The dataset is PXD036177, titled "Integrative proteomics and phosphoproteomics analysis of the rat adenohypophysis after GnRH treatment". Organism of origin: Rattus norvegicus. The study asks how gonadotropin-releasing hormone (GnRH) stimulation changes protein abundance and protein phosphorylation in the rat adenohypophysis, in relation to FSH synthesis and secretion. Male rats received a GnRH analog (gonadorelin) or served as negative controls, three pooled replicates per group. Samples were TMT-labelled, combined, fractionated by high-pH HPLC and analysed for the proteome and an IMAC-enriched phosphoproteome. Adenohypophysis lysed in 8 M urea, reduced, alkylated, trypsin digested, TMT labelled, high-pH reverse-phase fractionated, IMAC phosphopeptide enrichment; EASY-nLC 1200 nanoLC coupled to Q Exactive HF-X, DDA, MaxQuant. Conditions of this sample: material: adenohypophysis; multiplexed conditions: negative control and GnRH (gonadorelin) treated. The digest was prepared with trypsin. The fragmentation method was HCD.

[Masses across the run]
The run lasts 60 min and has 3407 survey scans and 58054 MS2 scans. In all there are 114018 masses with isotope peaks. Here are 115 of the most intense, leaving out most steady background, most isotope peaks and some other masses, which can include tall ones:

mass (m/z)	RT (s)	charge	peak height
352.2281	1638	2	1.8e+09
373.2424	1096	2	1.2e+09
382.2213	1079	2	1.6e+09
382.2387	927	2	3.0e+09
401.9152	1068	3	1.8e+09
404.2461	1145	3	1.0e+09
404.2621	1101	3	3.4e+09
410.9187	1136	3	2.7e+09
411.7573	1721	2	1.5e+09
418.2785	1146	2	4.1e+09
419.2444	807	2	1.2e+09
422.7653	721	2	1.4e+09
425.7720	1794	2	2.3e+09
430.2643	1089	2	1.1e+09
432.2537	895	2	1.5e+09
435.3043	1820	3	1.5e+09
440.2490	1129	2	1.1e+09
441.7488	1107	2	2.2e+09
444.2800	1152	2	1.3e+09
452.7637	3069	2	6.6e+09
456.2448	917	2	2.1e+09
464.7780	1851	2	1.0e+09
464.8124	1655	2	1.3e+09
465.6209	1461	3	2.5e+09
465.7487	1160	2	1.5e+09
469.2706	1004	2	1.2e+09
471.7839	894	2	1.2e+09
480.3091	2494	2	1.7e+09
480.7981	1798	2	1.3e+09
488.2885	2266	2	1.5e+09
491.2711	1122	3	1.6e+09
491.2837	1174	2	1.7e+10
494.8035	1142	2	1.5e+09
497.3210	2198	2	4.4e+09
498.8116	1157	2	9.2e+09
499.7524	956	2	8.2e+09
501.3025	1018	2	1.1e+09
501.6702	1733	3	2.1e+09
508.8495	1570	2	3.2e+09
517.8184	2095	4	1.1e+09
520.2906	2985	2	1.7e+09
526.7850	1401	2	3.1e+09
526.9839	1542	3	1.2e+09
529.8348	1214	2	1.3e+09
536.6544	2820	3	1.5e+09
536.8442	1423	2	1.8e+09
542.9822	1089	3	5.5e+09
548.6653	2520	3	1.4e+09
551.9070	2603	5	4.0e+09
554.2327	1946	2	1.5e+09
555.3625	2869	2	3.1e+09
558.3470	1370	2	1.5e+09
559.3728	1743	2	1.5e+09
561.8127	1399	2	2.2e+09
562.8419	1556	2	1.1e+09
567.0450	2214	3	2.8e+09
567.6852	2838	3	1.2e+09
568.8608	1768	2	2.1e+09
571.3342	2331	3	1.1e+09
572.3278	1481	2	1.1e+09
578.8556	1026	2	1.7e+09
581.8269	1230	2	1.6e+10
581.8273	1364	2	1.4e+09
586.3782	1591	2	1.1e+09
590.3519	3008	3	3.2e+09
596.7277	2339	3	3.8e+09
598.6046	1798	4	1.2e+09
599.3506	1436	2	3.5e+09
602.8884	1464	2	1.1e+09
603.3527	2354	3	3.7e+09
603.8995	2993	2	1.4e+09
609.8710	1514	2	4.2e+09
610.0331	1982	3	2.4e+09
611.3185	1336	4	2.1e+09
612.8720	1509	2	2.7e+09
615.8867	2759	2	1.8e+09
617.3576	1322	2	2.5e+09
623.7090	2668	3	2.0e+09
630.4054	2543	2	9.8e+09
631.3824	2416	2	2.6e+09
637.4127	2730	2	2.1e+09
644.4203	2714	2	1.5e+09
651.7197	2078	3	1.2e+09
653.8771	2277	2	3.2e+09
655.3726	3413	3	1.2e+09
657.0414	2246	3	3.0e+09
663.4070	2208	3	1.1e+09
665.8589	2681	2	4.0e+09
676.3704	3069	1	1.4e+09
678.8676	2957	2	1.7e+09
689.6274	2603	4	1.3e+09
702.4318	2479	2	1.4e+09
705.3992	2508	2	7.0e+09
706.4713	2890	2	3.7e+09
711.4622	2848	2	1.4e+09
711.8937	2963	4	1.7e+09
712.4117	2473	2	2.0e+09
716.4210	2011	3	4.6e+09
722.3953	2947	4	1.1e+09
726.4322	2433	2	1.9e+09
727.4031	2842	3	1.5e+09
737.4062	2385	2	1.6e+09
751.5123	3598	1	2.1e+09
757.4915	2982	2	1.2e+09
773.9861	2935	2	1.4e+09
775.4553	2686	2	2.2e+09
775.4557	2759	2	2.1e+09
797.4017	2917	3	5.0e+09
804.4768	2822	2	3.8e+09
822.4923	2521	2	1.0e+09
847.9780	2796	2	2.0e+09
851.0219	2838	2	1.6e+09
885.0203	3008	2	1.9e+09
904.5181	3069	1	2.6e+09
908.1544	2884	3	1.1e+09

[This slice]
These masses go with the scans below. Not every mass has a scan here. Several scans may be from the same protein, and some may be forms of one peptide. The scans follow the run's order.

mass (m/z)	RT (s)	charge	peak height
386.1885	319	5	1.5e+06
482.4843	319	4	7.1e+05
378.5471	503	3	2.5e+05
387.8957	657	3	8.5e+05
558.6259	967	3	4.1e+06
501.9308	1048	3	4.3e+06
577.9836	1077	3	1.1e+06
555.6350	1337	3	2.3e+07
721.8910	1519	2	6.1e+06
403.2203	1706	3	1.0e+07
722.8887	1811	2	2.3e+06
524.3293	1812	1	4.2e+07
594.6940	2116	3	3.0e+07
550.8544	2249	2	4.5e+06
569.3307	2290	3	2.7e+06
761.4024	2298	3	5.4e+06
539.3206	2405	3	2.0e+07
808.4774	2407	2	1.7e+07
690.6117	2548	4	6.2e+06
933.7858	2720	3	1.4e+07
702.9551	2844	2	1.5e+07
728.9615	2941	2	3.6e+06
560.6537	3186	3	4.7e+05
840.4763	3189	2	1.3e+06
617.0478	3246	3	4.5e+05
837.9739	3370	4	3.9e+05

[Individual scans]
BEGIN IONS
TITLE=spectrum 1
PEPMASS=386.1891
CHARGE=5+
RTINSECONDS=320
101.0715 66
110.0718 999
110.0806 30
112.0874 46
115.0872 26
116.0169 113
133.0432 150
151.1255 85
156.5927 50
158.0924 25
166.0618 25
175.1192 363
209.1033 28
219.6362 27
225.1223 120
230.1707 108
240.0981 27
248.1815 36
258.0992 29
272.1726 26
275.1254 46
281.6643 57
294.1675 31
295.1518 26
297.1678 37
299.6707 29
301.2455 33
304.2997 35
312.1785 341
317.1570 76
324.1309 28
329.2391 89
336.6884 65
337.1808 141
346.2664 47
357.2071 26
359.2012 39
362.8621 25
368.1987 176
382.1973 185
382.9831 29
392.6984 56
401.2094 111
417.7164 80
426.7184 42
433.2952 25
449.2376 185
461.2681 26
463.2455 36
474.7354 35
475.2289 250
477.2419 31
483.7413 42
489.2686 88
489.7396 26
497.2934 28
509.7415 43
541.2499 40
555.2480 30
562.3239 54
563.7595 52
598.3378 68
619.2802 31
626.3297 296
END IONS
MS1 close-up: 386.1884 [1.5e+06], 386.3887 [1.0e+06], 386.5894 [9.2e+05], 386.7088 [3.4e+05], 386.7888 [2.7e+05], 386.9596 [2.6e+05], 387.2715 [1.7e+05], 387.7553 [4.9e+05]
Leading candidate: [+229.1629]-VC[+57.0215]HHADC[+57.0215]QQLHHR (0.99)
Protein: Pleckstrin homology domain-containing family G member 5 (Plekhg5, Q6RFZ7)
Fragment matches: immonium Q 101.0715, immonium H 110.0718, immonium R-NH3 112.0874, immonium C(cam) 133.0432, y2(2+) 156.5927, y1-NH3 158.0924, y1 175.1192, int. HA 209.1033, y3(2+) 225.1223, tag ion 230.1707, int. HH 275.1254, y4(2+) 281.6643, y2-H2O 294.1675, y2-NH3 295.1518, a1 301.2455, y2 312.1785, b6(3+) 317.1570, int. HAD 324.1309, b1 329.2391, y5-NH3(2+) 337.1808, b4(2+) 382.1973, y6-NH3(2+) 401.2094, b5(2+) 417.7164, y3 449.2376, b6(2+) 475.2289, b2 489.2686, y7(2+) 489.7396, b7(2+) 555.2480, y4 562.3239, a3 598.3378, b8(2+) 619.2802, b3 626.3297

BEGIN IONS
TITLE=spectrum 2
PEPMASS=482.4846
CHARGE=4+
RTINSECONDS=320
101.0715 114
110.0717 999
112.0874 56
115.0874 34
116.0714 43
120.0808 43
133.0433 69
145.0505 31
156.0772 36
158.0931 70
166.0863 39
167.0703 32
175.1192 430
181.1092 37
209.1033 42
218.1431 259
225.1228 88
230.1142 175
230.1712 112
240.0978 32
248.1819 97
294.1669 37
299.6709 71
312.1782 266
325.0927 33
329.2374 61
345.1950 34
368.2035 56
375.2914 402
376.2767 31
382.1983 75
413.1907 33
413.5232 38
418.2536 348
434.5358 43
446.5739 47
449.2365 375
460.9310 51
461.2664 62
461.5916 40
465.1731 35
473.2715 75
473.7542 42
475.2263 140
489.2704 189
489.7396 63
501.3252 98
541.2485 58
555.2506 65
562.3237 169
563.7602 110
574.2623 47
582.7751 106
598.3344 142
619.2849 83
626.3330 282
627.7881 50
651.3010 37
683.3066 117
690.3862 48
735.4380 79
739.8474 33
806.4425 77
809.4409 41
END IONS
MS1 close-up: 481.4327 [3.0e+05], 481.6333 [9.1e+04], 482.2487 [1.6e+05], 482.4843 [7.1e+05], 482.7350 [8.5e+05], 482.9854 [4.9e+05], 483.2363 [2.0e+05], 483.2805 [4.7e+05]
Same neutral mass as scan 1, in a different charge state and at about the same time. The peaks in common include scan 1's b7(2+), b8(2+), y1, y2, y3, y3(2+), y4 and y7(2+).
Leading candidate: [+229.1629]-VC[+57.0215]HHADC[+57.0215]QQLHHR (0.99)
Protein: Pleckstrin homology domain-containing family G member 5 (Plekhg5, Q6RFZ7)
Fragment matches: immonium Q 101.0715, immonium H 110.0717, immonium R-NH3 112.0874, immonium C(cam) 133.0433, y1-NH3 158.0931, y1 175.1192, int. HA-CO 181.1092, int. HA 209.1033, y3(2+) 225.1228, tag ion 230.1712, y2-H2O 294.1669, y2 312.1782, b1 329.2374, b4(2+) 382.1983, b8(3+) 413.1907, b8(3+) 13C 413.5232, y10(3+) 434.5358, y3 449.2365, b6(2+) 475.2263, b2 489.2704, y7(2+) 489.7396, b7(2+) 555.2506, y4 562.3237, y9-NH3(2+) 574.2623, y9(2+) 582.7751, a3 598.3344, b8(2+) 619.2849, b3 626.3330, y10(2+) 651.3010, b9(2+) 683.3066, y5 690.3862, b10(2+) 739.8474

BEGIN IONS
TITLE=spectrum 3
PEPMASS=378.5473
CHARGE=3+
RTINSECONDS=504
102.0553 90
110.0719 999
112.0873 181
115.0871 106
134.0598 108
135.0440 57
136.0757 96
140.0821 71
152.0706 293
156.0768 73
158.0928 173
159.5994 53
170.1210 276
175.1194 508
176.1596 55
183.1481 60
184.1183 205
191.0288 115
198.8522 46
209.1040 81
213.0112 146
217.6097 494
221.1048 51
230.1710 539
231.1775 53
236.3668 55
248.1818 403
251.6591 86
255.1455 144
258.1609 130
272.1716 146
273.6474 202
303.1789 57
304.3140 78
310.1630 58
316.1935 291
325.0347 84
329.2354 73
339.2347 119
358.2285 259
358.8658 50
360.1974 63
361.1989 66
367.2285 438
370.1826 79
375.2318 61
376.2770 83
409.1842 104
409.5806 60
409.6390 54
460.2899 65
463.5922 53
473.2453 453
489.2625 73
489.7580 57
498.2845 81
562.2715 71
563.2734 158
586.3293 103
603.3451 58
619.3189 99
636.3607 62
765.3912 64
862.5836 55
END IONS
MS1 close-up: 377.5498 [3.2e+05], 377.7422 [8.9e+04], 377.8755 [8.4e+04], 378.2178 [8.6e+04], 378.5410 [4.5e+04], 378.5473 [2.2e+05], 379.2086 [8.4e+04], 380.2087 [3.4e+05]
Leading candidate: no reliable match

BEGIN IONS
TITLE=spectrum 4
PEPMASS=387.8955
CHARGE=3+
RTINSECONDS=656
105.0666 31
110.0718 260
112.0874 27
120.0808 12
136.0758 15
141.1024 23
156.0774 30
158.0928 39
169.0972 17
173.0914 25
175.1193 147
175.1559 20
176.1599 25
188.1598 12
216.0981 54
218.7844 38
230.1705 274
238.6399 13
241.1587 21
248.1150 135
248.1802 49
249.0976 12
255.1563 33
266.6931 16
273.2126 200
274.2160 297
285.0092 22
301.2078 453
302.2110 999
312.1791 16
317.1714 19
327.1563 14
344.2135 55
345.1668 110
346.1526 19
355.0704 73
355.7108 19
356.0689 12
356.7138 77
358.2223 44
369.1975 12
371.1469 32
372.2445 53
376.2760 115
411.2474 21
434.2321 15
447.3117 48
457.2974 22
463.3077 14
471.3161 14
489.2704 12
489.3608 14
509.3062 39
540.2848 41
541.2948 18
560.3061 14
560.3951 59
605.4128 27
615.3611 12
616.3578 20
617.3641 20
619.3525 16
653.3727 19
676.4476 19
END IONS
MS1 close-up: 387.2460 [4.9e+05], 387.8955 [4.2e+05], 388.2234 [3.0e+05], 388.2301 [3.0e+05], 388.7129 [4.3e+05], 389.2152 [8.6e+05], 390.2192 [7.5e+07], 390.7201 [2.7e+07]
Leading candidate: [+229.1629]-AAHLEVHR (0.99)
Protein: Putative homeodomain transcription factor 2 (Phtf2, A0ABK0L440)
Fragment matches: immonium H 110.0718, immonium R-NH3 112.0874, y1-NH3 158.0928, y1 175.1193, tag ion 230.1705, b3(2+) 255.1563, a1 273.2126, b1 301.2078, y2 312.1791, b2 372.2445, y3 411.2474, b3 509.3062, y4 540.2848, y5 653.3727

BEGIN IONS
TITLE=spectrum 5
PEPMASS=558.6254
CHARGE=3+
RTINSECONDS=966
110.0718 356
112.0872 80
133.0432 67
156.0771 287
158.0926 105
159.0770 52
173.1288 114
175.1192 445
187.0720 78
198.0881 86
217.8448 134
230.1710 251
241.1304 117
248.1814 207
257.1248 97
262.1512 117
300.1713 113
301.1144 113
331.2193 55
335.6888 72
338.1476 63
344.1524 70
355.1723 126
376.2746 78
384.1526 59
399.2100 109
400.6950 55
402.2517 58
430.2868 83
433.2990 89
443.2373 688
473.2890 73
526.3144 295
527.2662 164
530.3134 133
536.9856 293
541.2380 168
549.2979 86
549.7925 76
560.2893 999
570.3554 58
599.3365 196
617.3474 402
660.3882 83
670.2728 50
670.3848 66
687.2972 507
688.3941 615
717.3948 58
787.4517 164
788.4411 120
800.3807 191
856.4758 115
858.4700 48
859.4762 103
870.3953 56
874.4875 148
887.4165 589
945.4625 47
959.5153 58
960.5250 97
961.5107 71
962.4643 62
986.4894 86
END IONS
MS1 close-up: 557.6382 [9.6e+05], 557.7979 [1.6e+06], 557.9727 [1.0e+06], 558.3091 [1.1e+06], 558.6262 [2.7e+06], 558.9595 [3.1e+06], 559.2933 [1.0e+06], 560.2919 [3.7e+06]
Leading candidate: [+229.1629]-TAAGSAVSIC[+57.0215]QHSR (0.99)
Protein: Huntingtin (Htt, P51111)
Fragment matches: immonium H 110.0718, immonium R-NH3 112.0872, immonium C(cam) 133.0432, y1-NH3 158.0926, int. SA 159.0770, y1 175.1192, tag ion 230.1710, y2 262.1512, b1 331.2193, y5(2+) 344.1524, y3 399.2100, y6(2+) 400.6950, b2 402.2517, b3 473.2890, y4 527.2662, b4 530.3134, b5-H2O 599.3365, b5 617.3474, a6 660.3882, y5-NH3 670.2728, b6-H2O 670.3848, y5 687.2972, b6 688.3941, b7 787.4517, y6 800.3807, b8-H2O 856.4758, y7-NH3 870.3953, b8 874.4875, y7 887.4165, y8 986.4894

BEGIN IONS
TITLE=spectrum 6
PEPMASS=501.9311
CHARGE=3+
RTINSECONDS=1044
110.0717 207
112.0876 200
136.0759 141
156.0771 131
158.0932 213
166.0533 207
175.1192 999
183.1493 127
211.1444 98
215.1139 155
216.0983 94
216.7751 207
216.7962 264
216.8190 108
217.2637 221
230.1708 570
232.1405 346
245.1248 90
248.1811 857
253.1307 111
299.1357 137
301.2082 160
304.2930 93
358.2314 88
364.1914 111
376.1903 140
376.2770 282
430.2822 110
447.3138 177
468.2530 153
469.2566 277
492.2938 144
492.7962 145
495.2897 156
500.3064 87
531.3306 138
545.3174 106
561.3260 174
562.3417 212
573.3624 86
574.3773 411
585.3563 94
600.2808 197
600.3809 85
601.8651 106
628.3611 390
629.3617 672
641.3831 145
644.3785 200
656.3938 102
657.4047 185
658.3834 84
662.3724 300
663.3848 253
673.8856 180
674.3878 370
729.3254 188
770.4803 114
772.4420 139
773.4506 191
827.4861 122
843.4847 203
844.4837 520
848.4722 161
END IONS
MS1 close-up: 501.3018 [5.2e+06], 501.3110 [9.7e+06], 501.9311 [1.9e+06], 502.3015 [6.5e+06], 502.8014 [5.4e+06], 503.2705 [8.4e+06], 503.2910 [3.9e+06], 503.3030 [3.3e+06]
Leading candidate: [+229.1629]-APYTIENSSHR (0.70)
Protein: Bifunctional apoptosis regulator (Bfar, Q5PQN2), if the peptide is right
Fragment matches: immonium H 110.0717, immonium R-NH3 112.0876, immonium Y 136.0759, y1-NH3 158.0932, y1 175.1192, tag ion 230.1708, b1 301.2082, b3 561.3260, y5 600.2808, b4 662.3724, y6 729.3254

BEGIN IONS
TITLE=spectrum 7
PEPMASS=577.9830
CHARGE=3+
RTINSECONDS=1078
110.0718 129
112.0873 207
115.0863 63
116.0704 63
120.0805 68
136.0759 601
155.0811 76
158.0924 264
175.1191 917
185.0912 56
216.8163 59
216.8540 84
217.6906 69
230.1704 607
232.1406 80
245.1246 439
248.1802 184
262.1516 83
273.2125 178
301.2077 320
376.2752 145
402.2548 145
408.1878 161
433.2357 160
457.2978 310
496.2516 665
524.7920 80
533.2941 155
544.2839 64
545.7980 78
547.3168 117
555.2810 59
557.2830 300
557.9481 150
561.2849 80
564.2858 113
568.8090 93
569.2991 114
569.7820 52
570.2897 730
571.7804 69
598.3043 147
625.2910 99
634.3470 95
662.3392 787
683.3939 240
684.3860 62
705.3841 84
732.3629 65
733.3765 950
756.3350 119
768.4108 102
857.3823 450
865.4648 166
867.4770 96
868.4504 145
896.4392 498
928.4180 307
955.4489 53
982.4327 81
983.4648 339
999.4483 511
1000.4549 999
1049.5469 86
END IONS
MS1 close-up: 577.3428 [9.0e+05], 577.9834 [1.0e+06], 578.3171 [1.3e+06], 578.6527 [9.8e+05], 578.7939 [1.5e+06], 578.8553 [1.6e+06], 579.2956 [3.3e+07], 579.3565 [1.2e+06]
Leading candidate: [+229.1629]-VQPEPSPGISAQHR (0.90)
Protein: Pleckstrin homology domain-containing family G member 5 (Plekhg5, Q6RFZ7)
Fragment matches: immonium H 110.0718, immonium R-NH3 112.0873, y1-NH3 158.0924, y1 175.1191, tag ion 230.1704, y8(2+) 433.2357, b2 457.2978, y5 598.3043, b4 683.3939, y7 768.4108, y8 865.4648, b6 867.4770, y10 1049.5469

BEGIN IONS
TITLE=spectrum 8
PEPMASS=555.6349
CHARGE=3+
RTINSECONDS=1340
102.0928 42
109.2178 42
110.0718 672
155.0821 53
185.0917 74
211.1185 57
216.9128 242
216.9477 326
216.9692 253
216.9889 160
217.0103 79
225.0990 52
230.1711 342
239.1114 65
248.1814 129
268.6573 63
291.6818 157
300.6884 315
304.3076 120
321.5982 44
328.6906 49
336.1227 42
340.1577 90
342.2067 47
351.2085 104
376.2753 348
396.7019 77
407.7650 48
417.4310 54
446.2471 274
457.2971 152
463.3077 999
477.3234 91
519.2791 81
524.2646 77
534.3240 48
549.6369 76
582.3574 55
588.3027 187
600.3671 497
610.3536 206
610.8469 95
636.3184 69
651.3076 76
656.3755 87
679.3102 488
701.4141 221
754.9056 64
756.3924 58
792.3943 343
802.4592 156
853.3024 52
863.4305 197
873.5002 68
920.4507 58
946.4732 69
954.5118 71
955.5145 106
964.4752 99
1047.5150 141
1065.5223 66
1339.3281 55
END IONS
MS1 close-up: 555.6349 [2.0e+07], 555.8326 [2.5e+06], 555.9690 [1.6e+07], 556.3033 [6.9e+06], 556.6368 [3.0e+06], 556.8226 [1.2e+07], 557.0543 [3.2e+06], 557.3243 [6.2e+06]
Leading candidate: [+229.1629]-TMGC[+57.0215]LATTHSK[+229.1629] (0.99)
Protein: 4-aminobutyrate aminotransferase, mitochondrial (Abat, P50554)
Fragment matches: immonium H 110.0718, int. TH-CO 211.1185, int. HS 225.0990, tag ion 230.1711, int. TH 239.1114, y3-H2O(2+) 291.6818, y3(2+) 300.6884, y4-H2O(2+) 342.2067, y4(2+) 351.2085, y1 376.2753, y2 463.3077, b3 519.2791, y3-H2O 582.3574, y3 600.3671, b4 679.3102, y4 701.4141, b5 792.3943, y5 802.4592, b6 863.4305, y6 873.5002, b7-H2O 946.4732, b7 964.4752, b8-H2O 1047.5150, b8 1065.5223

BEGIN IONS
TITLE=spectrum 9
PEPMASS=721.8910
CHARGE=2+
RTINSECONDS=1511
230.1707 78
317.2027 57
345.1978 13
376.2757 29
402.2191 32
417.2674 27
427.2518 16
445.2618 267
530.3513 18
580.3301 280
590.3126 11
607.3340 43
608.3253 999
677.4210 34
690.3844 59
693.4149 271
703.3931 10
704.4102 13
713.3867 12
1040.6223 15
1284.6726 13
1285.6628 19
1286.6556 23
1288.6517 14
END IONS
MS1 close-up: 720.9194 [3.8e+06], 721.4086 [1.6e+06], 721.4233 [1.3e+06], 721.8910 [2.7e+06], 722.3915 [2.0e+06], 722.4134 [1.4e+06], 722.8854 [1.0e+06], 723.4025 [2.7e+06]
Leading candidate: [+229.1629]-DASQC[+57.0215]YIK[+229.1629] (0.90)
Protein: Thioredoxin reductase 2, mitochondrial (Txnrd2, Q9Z0J5)
Fragment matches: tag ion 230.1707, a1 317.2027, b1 345.1978, y1 376.2757, prec-NH3(2+) 713.3867

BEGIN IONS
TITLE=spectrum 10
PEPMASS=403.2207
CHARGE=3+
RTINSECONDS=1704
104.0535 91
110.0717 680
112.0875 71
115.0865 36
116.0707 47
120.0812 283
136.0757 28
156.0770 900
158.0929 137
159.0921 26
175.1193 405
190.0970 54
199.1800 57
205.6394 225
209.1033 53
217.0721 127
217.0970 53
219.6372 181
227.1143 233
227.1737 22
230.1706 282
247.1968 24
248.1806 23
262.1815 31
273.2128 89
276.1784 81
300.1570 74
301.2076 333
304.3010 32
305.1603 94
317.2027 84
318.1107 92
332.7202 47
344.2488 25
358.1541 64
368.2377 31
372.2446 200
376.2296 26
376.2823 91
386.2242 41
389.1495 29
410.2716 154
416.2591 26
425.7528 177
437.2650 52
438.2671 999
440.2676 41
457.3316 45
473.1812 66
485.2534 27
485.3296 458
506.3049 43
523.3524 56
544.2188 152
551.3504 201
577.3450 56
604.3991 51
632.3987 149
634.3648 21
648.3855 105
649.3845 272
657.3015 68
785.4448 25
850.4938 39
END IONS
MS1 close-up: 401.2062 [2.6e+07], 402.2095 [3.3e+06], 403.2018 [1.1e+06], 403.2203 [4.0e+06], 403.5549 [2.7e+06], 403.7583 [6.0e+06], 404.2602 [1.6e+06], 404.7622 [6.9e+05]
Leading candidate: [+229.1629]-AHLFYDGR (0.70)
Protein: Neuronal acetylcholine receptor subunit alpha-4 (Chrna4, P09483), if the peptide is right
Fragment matches: immonium H 110.0717, immonium R-NH3 112.0875, immonium F 120.0812, immonium Y 136.0757, y1-NH3 158.0929, y1 175.1193, b2(2+) 219.6372, tag ion 230.1706, a1 273.2128, b3(2+) 276.1784, b1 301.2076, a2 410.2716, b2 438.2671, a3 523.3524, b3 551.3504, y5 657.3015

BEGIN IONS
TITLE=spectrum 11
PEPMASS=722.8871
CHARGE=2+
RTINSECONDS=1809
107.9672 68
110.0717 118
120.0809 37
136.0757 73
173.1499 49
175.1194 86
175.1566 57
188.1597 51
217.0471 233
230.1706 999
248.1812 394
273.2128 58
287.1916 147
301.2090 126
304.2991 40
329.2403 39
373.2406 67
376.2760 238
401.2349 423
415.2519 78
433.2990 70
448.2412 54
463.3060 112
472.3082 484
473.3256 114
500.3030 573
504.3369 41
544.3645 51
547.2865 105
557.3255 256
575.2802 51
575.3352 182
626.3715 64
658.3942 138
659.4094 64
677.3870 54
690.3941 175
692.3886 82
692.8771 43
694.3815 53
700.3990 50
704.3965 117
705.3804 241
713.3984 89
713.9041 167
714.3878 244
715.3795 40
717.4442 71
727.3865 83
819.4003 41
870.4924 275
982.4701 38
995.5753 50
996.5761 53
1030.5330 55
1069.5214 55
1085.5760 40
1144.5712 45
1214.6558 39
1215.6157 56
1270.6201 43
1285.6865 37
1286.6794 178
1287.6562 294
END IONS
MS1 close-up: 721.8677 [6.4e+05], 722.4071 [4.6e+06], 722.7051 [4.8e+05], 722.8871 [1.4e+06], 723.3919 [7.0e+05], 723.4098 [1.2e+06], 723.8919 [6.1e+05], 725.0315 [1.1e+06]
Leading candidate: [+229.1629]-ANC[+57.0215]PFYSK[+229.1629] (0.99)
Protein: Zinc finger (CCCH type), RNA binding motif and serine/arginine rich 2 (Zrsr2, D3ZHQ8)
Fragment matches: immonium F 120.0809, immonium Y 136.0757, tag ion 230.1706, a1 273.2128, b1 301.2090, y1 376.2760, b2 415.2519, y2 463.3060, a3 547.2865, b3 575.2802, y3 626.3715, b5 819.4003, y5 870.4924, b6 982.4701, y6 1030.5330, y7 1144.5712

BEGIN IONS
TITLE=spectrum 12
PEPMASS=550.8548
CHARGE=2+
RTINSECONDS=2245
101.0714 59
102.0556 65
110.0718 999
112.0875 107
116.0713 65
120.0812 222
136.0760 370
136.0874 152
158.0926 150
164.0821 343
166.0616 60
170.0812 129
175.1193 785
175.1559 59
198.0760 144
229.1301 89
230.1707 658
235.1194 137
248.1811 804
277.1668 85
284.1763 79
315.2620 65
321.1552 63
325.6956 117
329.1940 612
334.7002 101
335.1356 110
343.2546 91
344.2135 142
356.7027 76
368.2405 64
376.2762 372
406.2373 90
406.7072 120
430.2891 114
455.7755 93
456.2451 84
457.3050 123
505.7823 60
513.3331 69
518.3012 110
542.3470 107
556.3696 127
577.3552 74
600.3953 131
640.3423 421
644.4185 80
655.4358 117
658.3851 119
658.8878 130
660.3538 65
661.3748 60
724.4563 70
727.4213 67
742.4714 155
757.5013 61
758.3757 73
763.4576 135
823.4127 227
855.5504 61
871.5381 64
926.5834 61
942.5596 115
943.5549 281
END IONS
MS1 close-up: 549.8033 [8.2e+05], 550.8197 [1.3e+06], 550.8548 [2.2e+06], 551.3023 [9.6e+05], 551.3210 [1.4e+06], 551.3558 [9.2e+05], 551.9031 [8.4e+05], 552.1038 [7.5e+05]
Leading candidate: [+229.1629]-NIVVSLAR (0.99)
Protein: Huntingtin (Htt, P51111)
Fragment matches: immonium R-NH3 112.0875, y1-NH3 158.0926, y1 175.1193, y2-NH3 229.1301, tag ion 230.1707, b1 344.2135, b2 457.3050, prec-NH3(2+) 542.3470, b3 556.3696, y6 644.4185, b4 655.4358, b5-H2O 724.4563, b5 742.4714, y7 757.5013, b6 855.5504, b7 926.5834

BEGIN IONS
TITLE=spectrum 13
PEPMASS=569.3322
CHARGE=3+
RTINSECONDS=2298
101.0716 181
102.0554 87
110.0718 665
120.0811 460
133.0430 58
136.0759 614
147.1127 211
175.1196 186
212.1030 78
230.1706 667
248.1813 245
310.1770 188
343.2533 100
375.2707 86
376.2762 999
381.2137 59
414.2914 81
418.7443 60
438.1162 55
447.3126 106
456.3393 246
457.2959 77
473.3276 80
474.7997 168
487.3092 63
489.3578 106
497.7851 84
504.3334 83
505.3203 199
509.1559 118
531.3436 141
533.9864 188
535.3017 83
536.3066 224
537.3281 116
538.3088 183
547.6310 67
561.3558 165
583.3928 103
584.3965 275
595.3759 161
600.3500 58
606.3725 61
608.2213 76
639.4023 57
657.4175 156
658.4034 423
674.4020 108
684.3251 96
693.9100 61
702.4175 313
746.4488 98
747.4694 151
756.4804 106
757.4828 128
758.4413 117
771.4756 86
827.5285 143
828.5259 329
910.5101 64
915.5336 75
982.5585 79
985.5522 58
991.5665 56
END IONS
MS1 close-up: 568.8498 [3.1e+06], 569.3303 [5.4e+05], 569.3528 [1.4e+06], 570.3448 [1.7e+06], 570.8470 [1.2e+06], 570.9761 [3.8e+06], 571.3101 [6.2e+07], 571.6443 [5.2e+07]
Leading candidate: [+229.1629]-VTLDLQNSTEK[+229.1629] (0.99)
Protein: Huntingtin (Htt, P51111)
Fragment matches: immonium Q 101.0716, immonium E 102.0554, tag ion 230.1706, y1 376.2762, y2-H2O 487.3092, y2 505.3203, y3 606.3725, b4 658.4034, b5 771.4756

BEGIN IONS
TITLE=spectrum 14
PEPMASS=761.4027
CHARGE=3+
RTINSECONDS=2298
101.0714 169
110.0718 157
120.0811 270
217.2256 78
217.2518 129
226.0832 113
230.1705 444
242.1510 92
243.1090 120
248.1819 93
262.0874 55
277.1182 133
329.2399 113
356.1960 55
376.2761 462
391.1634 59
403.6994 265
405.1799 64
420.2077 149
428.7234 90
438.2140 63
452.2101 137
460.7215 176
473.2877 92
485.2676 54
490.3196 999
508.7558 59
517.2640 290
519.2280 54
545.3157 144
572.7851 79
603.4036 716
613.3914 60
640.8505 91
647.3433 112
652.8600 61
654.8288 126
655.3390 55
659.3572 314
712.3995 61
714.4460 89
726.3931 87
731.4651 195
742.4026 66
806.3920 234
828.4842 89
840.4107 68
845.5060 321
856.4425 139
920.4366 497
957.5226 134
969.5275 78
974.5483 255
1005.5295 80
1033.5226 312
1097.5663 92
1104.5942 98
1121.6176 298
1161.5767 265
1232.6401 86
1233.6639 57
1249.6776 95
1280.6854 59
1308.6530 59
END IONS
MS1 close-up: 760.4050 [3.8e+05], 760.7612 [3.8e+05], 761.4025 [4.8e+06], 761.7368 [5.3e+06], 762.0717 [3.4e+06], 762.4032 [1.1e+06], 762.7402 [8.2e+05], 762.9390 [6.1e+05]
Leading candidate: [+229.1629]-VSENM[+15.9949]NLQFENQLNK[+229.1629] (0.99)
Protein: Cell division cycle and apoptosis regulator protein 1 (Ccar1, D4A2P1)
Fragment matches: immonium Q 101.0714, immonium F 120.0811, tag ion 230.1705, int. LQ 242.1510, int. NQ 243.1090, int. NM[+15.9949] 262.0874, int. FE 277.1182, b1 329.2399, int. NLQ 356.1960, y1 376.2761, int. FEN 391.1634, int. QFE 405.1799, y2 490.3196, b3 545.3157, y3 603.4036, b4 659.3572, y4 731.4651, b5 806.3920, y5-NH3 828.4842, y5 845.5060, b6-CH4SO 856.4425, b6 920.4366, y6-NH3 957.5226, b7-CH4SO 969.5275, y6 974.5483, a7 1005.5295, b7 1033.5226, y7-NH3 1104.5942, y7 1121.6176, b8 1161.5767, y8-NH3 1232.6401, y8 1249.6776, b9 1308.6530

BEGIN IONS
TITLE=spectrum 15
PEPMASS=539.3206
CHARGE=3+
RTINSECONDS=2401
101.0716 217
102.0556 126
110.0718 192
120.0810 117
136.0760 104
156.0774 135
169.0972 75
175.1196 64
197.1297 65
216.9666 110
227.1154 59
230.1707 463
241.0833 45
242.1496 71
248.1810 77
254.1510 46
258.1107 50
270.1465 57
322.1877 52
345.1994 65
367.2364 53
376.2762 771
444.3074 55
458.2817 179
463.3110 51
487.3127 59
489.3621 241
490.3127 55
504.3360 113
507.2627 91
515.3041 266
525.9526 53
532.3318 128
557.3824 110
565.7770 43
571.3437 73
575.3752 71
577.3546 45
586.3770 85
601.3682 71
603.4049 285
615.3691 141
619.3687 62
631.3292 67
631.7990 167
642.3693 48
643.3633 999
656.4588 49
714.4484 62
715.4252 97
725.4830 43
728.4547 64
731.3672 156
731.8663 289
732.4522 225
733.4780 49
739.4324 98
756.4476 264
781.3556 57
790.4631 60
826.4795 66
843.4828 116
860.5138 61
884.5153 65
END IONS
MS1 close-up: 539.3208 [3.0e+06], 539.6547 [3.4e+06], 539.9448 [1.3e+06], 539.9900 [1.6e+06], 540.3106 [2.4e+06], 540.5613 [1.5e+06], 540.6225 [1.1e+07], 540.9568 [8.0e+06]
Leading candidate: [+229.1629]-DLGQLQENLK[+229.1629] (0.99)
Protein: Cell division cycle and apoptosis regulator protein 1 (Ccar1, D4A2P1)
Fragment matches: immonium Q 101.0716, immonium E 102.0556, tag ion 230.1707, int. QL 242.1496, int. QE 258.1107, b1 345.1994, y1 376.2762, b2 458.2817, a3 487.3127, y2 489.3621, b3 515.3041, y3-NH3 586.3770, y3 603.4049, a4 615.3691, b4 643.3633, y4-H2O 714.4484, y4-NH3 715.4252, a5 728.4547, y4 732.4522, b5-NH3 739.4324, b5 756.4476, y5-NH3 843.4828, y5 860.5138, b6 884.5153

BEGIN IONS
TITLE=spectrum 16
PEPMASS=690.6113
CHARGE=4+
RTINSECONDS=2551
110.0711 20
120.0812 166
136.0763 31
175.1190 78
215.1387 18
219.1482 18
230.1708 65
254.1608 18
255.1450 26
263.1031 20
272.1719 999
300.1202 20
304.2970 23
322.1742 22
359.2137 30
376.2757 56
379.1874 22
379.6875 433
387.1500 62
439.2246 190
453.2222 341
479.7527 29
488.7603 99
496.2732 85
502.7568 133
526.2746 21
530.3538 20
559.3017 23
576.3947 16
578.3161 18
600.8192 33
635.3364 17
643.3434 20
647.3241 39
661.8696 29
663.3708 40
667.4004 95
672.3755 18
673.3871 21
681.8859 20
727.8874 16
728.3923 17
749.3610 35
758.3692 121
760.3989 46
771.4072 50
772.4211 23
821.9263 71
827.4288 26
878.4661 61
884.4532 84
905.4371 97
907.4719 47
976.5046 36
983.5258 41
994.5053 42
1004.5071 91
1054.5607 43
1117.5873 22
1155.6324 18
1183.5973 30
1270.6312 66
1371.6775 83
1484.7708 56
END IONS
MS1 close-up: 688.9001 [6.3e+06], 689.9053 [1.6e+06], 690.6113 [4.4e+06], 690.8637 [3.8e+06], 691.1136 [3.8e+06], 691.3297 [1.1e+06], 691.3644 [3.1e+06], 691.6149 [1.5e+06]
Leading candidate: [+229.1629]-EHFDFVLTSEAVGC[+57.0215]PK[+229.1629]PDPR (0.99)
Protein: Haloacid dehalogenase-like hydrolase domain-containing protein 3 (Hdhd3, A6J7V3)
Fragment matches: immonium H 110.0711, immonium F 120.0812, y1 175.1190, int. LT 215.1387, tag ion 230.1708, y2-H2O 254.1608, y2-NH3 255.1450, int. FD 263.1031, y2 272.1719, b3(2+) 322.1742, b1 359.2137, b4(2+) 379.6875, b5(2+) 453.2222, b2 496.2732, b6(2+) 502.7568, b7(2+) 559.3017, y8(2+) 578.3161, b8-H2O(2+) 600.8192, b3 643.3434, y10(2+) 663.3708, int. PK[+229.1629]PD 667.4004, int. GC[+57.0215]PK[+229.1629] 672.3755, y11(2+) 727.8874, y11(2+) 13C 728.3923, b4 758.3692, y12(2+) 771.4072, y13(2+) 821.9263, y14(2+) 878.4661, b5 905.4371, b6 1004.5071, b7 1117.5873

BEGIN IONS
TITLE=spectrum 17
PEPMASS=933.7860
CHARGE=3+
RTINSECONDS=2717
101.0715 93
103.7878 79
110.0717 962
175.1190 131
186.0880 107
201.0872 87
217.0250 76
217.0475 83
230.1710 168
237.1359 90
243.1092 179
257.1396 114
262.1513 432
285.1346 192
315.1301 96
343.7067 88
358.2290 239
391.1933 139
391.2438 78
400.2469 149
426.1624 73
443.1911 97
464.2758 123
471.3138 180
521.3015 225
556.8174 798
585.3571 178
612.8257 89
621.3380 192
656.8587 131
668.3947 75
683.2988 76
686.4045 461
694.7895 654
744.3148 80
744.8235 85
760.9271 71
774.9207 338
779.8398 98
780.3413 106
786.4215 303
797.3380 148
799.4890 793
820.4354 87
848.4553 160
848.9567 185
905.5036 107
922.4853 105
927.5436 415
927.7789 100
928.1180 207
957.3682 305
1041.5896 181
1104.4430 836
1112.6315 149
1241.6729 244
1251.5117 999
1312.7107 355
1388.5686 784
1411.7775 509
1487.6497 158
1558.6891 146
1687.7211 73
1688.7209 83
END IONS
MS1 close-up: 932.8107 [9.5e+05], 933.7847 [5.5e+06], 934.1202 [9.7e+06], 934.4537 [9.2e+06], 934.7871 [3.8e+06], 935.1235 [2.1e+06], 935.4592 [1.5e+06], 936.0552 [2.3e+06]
Leading candidate: [+229.1629]-QLNTIQNAEAVHFFC[+57.0215]NYEESR (0.99)
Protein: 4-aminobutyrate aminotransferase, mitochondrial (Abat, P50554)
Fragment matches: immonium Q 101.0715, immonium H 110.0717, y1 175.1190, int. NA 186.0880, int. AE 201.0872, tag ion 230.1710, int. VH 237.1359, int. QN 243.1092, int. HF-CO 257.1396, y2 262.1513, int. HF 285.1346, int. NAE 315.1301, b1 358.2290, y3 391.1933, int. QNAE 443.1911, b2 471.3138, b3 585.3571, b4-H2O 668.3947, y5 683.2988, b4 686.4045, y10(2+) 694.7895, b12(2+) 774.9207, y12(2+) 779.8398, y12(2+) 13C 780.3413, y6 797.3380, b5 799.4890, b13(2+) 848.4553, b13(2+) 13C 848.9567, b6 927.5436, prec-H2O(3+) 927.7789, prec-H2O(3+) 13C 928.1180, y7 957.3682, b7 1041.5896, y8 1104.4430, b8 1112.6315, b9 1241.6729, y9 1251.5117, b10 1312.7107, y10 1388.5686, b11 1411.7775, y11 1487.6497, y12 1558.6891, y13 1687.7211, y13 13C 1688.7209

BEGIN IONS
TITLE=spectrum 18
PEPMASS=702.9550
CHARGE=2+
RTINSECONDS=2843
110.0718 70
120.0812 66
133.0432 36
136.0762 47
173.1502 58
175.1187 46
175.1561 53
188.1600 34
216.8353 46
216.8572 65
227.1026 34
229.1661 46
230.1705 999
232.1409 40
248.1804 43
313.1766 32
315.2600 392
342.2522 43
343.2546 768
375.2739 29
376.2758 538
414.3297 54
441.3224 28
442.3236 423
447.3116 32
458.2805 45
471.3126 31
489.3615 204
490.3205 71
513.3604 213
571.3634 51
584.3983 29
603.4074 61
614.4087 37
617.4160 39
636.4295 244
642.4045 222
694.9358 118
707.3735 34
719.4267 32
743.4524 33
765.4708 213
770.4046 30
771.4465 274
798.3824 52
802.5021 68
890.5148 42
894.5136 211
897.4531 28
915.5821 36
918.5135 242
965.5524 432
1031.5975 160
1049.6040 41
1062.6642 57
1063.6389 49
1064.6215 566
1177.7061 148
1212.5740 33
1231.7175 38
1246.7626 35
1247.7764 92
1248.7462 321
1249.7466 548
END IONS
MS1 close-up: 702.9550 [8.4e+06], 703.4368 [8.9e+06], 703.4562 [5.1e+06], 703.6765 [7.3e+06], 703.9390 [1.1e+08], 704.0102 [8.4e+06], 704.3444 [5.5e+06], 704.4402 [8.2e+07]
Leading candidate: [+229.1629]-LFLGQGLAK[+229.1629] (0.99)
Protein: RAS p21 protein activator 4 (Rasa4, D3ZQH9)
Fragment matches: immonium F 120.0812, tag ion 230.1705, a1 315.2600, b1 343.2546, y1 376.2758, y2 447.3116, b2 490.3205, b3 603.4074, y4 617.4160, b5-NH3 771.4465, y6 802.5021, y7 915.5821, y8 1062.6642

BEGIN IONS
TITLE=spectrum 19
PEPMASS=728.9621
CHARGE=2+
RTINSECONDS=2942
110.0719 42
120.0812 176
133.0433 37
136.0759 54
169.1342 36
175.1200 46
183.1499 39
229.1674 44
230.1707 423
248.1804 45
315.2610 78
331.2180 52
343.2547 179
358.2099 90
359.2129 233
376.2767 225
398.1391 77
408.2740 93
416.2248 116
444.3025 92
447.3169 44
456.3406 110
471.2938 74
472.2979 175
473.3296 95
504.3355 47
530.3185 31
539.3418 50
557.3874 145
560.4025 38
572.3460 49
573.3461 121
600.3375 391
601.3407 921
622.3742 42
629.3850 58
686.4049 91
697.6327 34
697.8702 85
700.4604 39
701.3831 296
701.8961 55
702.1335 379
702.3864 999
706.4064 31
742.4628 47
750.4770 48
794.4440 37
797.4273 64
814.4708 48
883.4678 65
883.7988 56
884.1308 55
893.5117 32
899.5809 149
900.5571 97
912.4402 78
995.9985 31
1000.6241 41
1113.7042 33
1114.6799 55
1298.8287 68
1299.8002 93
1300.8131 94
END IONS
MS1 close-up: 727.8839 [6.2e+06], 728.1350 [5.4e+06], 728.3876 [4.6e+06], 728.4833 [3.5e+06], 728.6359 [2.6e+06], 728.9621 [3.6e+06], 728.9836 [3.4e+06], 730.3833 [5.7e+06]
Leading candidate: unassigned

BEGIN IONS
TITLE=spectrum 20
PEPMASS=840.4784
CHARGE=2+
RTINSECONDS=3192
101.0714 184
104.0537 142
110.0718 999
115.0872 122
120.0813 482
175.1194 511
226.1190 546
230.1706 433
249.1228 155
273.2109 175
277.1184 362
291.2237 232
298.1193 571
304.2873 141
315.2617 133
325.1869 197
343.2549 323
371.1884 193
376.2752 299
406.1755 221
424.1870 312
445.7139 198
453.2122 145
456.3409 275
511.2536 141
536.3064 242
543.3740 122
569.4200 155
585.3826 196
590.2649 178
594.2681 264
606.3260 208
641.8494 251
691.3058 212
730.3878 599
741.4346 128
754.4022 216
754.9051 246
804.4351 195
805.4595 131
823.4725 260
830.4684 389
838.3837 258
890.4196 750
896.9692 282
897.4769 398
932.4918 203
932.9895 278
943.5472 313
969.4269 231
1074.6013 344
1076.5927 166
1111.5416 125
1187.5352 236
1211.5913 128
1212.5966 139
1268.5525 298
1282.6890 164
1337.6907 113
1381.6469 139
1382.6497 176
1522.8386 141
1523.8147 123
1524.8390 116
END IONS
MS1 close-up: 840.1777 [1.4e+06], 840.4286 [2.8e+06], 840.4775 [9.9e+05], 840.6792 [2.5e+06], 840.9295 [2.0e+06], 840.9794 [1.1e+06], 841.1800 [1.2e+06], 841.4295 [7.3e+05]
Leading candidate: [+229.1629]-LLLTLTEEEFSR (0.90)
Protein: Bifunctional apoptosis regulator (Bfar, Q5PQN2)
Fragment matches: immonium F 120.0813, y1 175.1194, tag ion 230.1706, a1 315.2617, b1 343.2549, b2 456.3409, b3 569.4200, y9 1111.5416, y11 1337.6907
Likely also present: [+229.1629]-LLEMNLMHAPQVADAILGNQMFTHYDR, 4+, precursor 840.18. Ions: y3 453.2122, b3 585.3826, y4 590.2649, b5 830.4684, y6 838.3837, b6 943.5472, y7 969.4269, y10 1268.5525, b9 1282.6890

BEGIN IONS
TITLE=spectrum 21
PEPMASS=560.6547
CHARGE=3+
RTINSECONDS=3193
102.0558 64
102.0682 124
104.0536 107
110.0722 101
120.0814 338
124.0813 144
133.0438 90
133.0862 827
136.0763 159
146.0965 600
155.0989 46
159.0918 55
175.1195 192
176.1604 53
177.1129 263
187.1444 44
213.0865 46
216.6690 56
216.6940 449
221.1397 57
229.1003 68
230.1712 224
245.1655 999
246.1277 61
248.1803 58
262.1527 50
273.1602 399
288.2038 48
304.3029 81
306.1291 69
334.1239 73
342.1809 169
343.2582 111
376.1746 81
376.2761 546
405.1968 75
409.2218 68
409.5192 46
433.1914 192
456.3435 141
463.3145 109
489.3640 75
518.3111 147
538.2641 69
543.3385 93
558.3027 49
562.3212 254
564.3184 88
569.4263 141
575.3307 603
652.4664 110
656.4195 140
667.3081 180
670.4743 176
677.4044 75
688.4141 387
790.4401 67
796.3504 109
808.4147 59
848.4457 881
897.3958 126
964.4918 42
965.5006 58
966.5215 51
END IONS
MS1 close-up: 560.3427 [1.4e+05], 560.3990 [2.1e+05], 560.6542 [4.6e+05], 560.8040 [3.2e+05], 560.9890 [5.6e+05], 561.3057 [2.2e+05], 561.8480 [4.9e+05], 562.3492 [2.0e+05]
Same neutral mass as scan 20, in a different charge state and at about the same time. The peaks in common include that scan's b1, b2, b3 and y1.
Leading candidate: [+229.1629]-LLLTLTEEEFSR (0.99)
Protein: Bifunctional apoptosis regulator (Bfar, Q5PQN2)
Fragment matches: immonium E 102.0558, immonium F 120.0814, y1 175.1195, tag ion 230.1712, y2 262.1527, b1 343.2582, y3 409.2218, b2 456.3435, y4 538.2641, b3 569.4263, b4-H2O 652.4664, y5 667.3081, b4 670.4743, y6 796.3504, y7 897.3958

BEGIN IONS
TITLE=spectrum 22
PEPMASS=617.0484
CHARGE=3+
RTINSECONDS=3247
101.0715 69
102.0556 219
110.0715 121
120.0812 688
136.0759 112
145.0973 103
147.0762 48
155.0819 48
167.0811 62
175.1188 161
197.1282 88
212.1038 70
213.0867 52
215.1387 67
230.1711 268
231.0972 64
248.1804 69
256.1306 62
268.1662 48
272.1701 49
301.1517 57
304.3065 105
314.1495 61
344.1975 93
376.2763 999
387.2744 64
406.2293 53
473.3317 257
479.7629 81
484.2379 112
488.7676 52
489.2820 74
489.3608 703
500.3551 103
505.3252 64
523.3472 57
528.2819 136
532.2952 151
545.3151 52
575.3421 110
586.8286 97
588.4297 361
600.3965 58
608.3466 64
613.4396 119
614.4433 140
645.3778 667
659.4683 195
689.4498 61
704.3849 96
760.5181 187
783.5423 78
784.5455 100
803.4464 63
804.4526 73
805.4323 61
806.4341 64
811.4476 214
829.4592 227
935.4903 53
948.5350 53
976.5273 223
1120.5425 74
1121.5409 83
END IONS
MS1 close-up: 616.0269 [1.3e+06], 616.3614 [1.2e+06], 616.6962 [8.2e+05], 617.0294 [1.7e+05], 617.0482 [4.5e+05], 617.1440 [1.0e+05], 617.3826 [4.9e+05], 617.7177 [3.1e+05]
Leading candidate: [+229.1629]-NSTLPSFLTAVLK[+229.1629] (0.99)
Protein: Huntingtin (Htt, P51111)
Fragment matches: immonium F 120.0812, int. TL-H2O 197.1282, int. TL 215.1387, tag ion 230.1711, y1 376.2763, y2 489.3608, b3 532.2952, y3 588.4297, b4 645.3778, y4 659.4683, y5 760.5181, b6-H2O 811.4476, b6 829.4592, a7 948.5350, b7 976.5273

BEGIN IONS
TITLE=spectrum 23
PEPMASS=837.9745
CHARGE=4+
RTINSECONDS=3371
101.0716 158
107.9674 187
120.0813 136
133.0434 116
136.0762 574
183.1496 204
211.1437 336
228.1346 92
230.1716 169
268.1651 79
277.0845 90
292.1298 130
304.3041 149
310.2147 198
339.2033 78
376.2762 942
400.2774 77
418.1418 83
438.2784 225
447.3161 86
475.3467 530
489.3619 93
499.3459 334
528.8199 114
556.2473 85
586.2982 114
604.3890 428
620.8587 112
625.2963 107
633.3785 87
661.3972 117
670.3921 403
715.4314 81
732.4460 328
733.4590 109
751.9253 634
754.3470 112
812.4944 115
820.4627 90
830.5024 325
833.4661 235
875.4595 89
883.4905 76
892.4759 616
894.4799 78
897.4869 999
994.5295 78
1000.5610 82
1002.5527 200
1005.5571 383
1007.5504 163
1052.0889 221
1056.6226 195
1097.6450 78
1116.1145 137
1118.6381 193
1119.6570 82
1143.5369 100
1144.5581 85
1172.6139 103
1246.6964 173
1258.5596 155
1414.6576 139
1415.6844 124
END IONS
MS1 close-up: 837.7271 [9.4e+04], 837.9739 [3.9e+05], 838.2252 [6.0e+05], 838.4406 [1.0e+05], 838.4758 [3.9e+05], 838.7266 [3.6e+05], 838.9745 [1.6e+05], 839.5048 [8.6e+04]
Leading candidate: [+229.1629]-LRDETVLPSVYYQPLVQLLC[+57.0215]QEVK[+229.1629] (0.99)
Protein: RAS p21 protein activator 4 (Rasa4, D3ZQH9)
Fragment matches: immonium Q 101.0716, immonium C(cam) 133.0434, immonium Y 136.0762, int. LP-CO 183.1496, int. LP 211.1437, int. VQ 228.1346, tag ion 230.1716, int. YQ 292.1298, int. VLP 310.2147, int. QPL 339.2033, y1 376.2762, int. C[+57.0215]QE 418.1418, y2 475.3467, b7(2+) 528.8199, y3 604.3890, b9(2+) 620.8587, b10-H2O(2+) 661.3972, b10(2+) 670.3921, y4-NH3 715.4314, y4 732.4460, b11(2+) 751.9253, b12(2+) 833.4661, y5-NH3 875.4595, y5 892.4759, b13(2+) 897.4869, b15(2+) 1002.5527, y6 1005.5571, b16(2+) 1052.0889, b7 1056.6226, b17(2+) 1116.1145, y7 1118.6381, y8 1246.6964
Likely also present: [+229.1629]-VAVPFSPAVGVDFELESFSER, 3+, precursor 837.77. Ions: b2 400.2774, b3 499.3459, y5 625.2963, b6 830.5024, y9 1143.5369, y10 1258.5596, y12 1414.6576

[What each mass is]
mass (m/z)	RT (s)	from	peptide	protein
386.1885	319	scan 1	[+229.1629]-VC[+57.0215]HHADC[+57.0215]QQLHHR	Plekhg5
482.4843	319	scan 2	[+229.1629]-VC[+57.0215]HHADC[+57.0215]QQLHHR	Plekhg5
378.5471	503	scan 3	unlabelled	-
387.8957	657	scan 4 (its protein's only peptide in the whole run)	[+229.1629]-AAHLEVHR	Phtf2 (rests on one peptide)
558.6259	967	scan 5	[+229.1629]-TAAGSAVSIC[+57.0215]QHSR	Htt
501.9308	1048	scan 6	[+229.1629]-APYTIENSSHR (uncertain)	Bfar, if the peptide is right
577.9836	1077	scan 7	[+229.1629]-VQPEPSPGISAQHR	Plekhg5
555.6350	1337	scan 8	[+229.1629]-TMGC[+57.0215]LATTHSK[+229.1629]	Abat
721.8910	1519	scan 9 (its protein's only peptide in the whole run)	[+229.1629]-DASQC[+57.0215]YIK[+229.1629]	Txnrd2 (rests on one peptide)
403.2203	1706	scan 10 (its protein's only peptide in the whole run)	[+229.1629]-AHLFYDGR (uncertain)	Chrna4, if the peptide is right (rests on one peptide)
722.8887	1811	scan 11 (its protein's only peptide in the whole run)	[+229.1629]-ANC[+57.0215]PFYSK[+229.1629]	Zrsr2 (rests on one peptide)
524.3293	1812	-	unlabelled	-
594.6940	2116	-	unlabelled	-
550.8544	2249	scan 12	[+229.1629]-NIVVSLAR	Htt
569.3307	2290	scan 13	[+229.1629]-VTLDLQNSTEK[+229.1629]	Htt
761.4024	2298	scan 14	[+229.1629]-VSENM[+15.9949]NLQFENQLNK[+229.1629]	Ccar1
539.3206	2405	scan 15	[+229.1629]-DLGQLQENLK[+229.1629]	Ccar1
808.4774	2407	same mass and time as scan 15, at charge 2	[+229.1629]-DLGQLQENLK[+229.1629]	Ccar1
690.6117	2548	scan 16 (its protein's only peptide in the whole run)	[+229.1629]-EHFDFVLTSEAVGC[+57.0215]PK[+229.1629]PDPR	Hdhd3 (rests on one peptide)
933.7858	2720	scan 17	[+229.1629]-QLNTIQNAEAVHFFC[+57.0215]NYEESR	Abat
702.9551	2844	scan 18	[+229.1629]-LFLGQGLAK[+229.1629]	Rasa4
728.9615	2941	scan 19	unlabelled	-
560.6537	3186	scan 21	[+229.1629]-LLLTLTEEEFSR	Bfar
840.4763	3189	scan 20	[+229.1629]-LLLTLTEEEFSR	Bfar
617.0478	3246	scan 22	[+229.1629]-NSTLPSFLTAVLK[+229.1629]	Htt
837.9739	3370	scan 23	[+229.1629]-LRDETVLPSVYYQPLVQLLC[+57.0215]QEVK[+229.1629]	Rasa4

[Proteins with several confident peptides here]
- Scans 1, 2 and 7: 2 peptides of Pleckstrin homology domain-containing family G member 5 (Plekhg5, Q6RFZ7). These scans cover residues 9-21 and 1001-1014 of its 1039 residues.
- Scans 5, 12, 13 and 22: 4 peptides of Huntingtin (Htt, P51111). These scans cover residues 239-252, 1223-1233 and 2349-2369 of its 3110 residues.
- Scans 8 and 17: 2 peptides of 4-aminobutyrate aminotransferase, mitochondrial (Abat, P50554). These scans cover residues 61-81 and 221-231 of its 500 residues.
- Scans 14 and 15: 2 peptides of Cell division cycle and apoptosis regulator protein 1 (Ccar1, D4A2P1). These scans cover residues 1096-1120 of its 1157 residues.
- Scans 18 and 23: 2 peptides of RAS p21 protein activator 4 (Rasa4, D3ZQH9). These scans cover residues 323-346 and 378-386 of its 869 residues.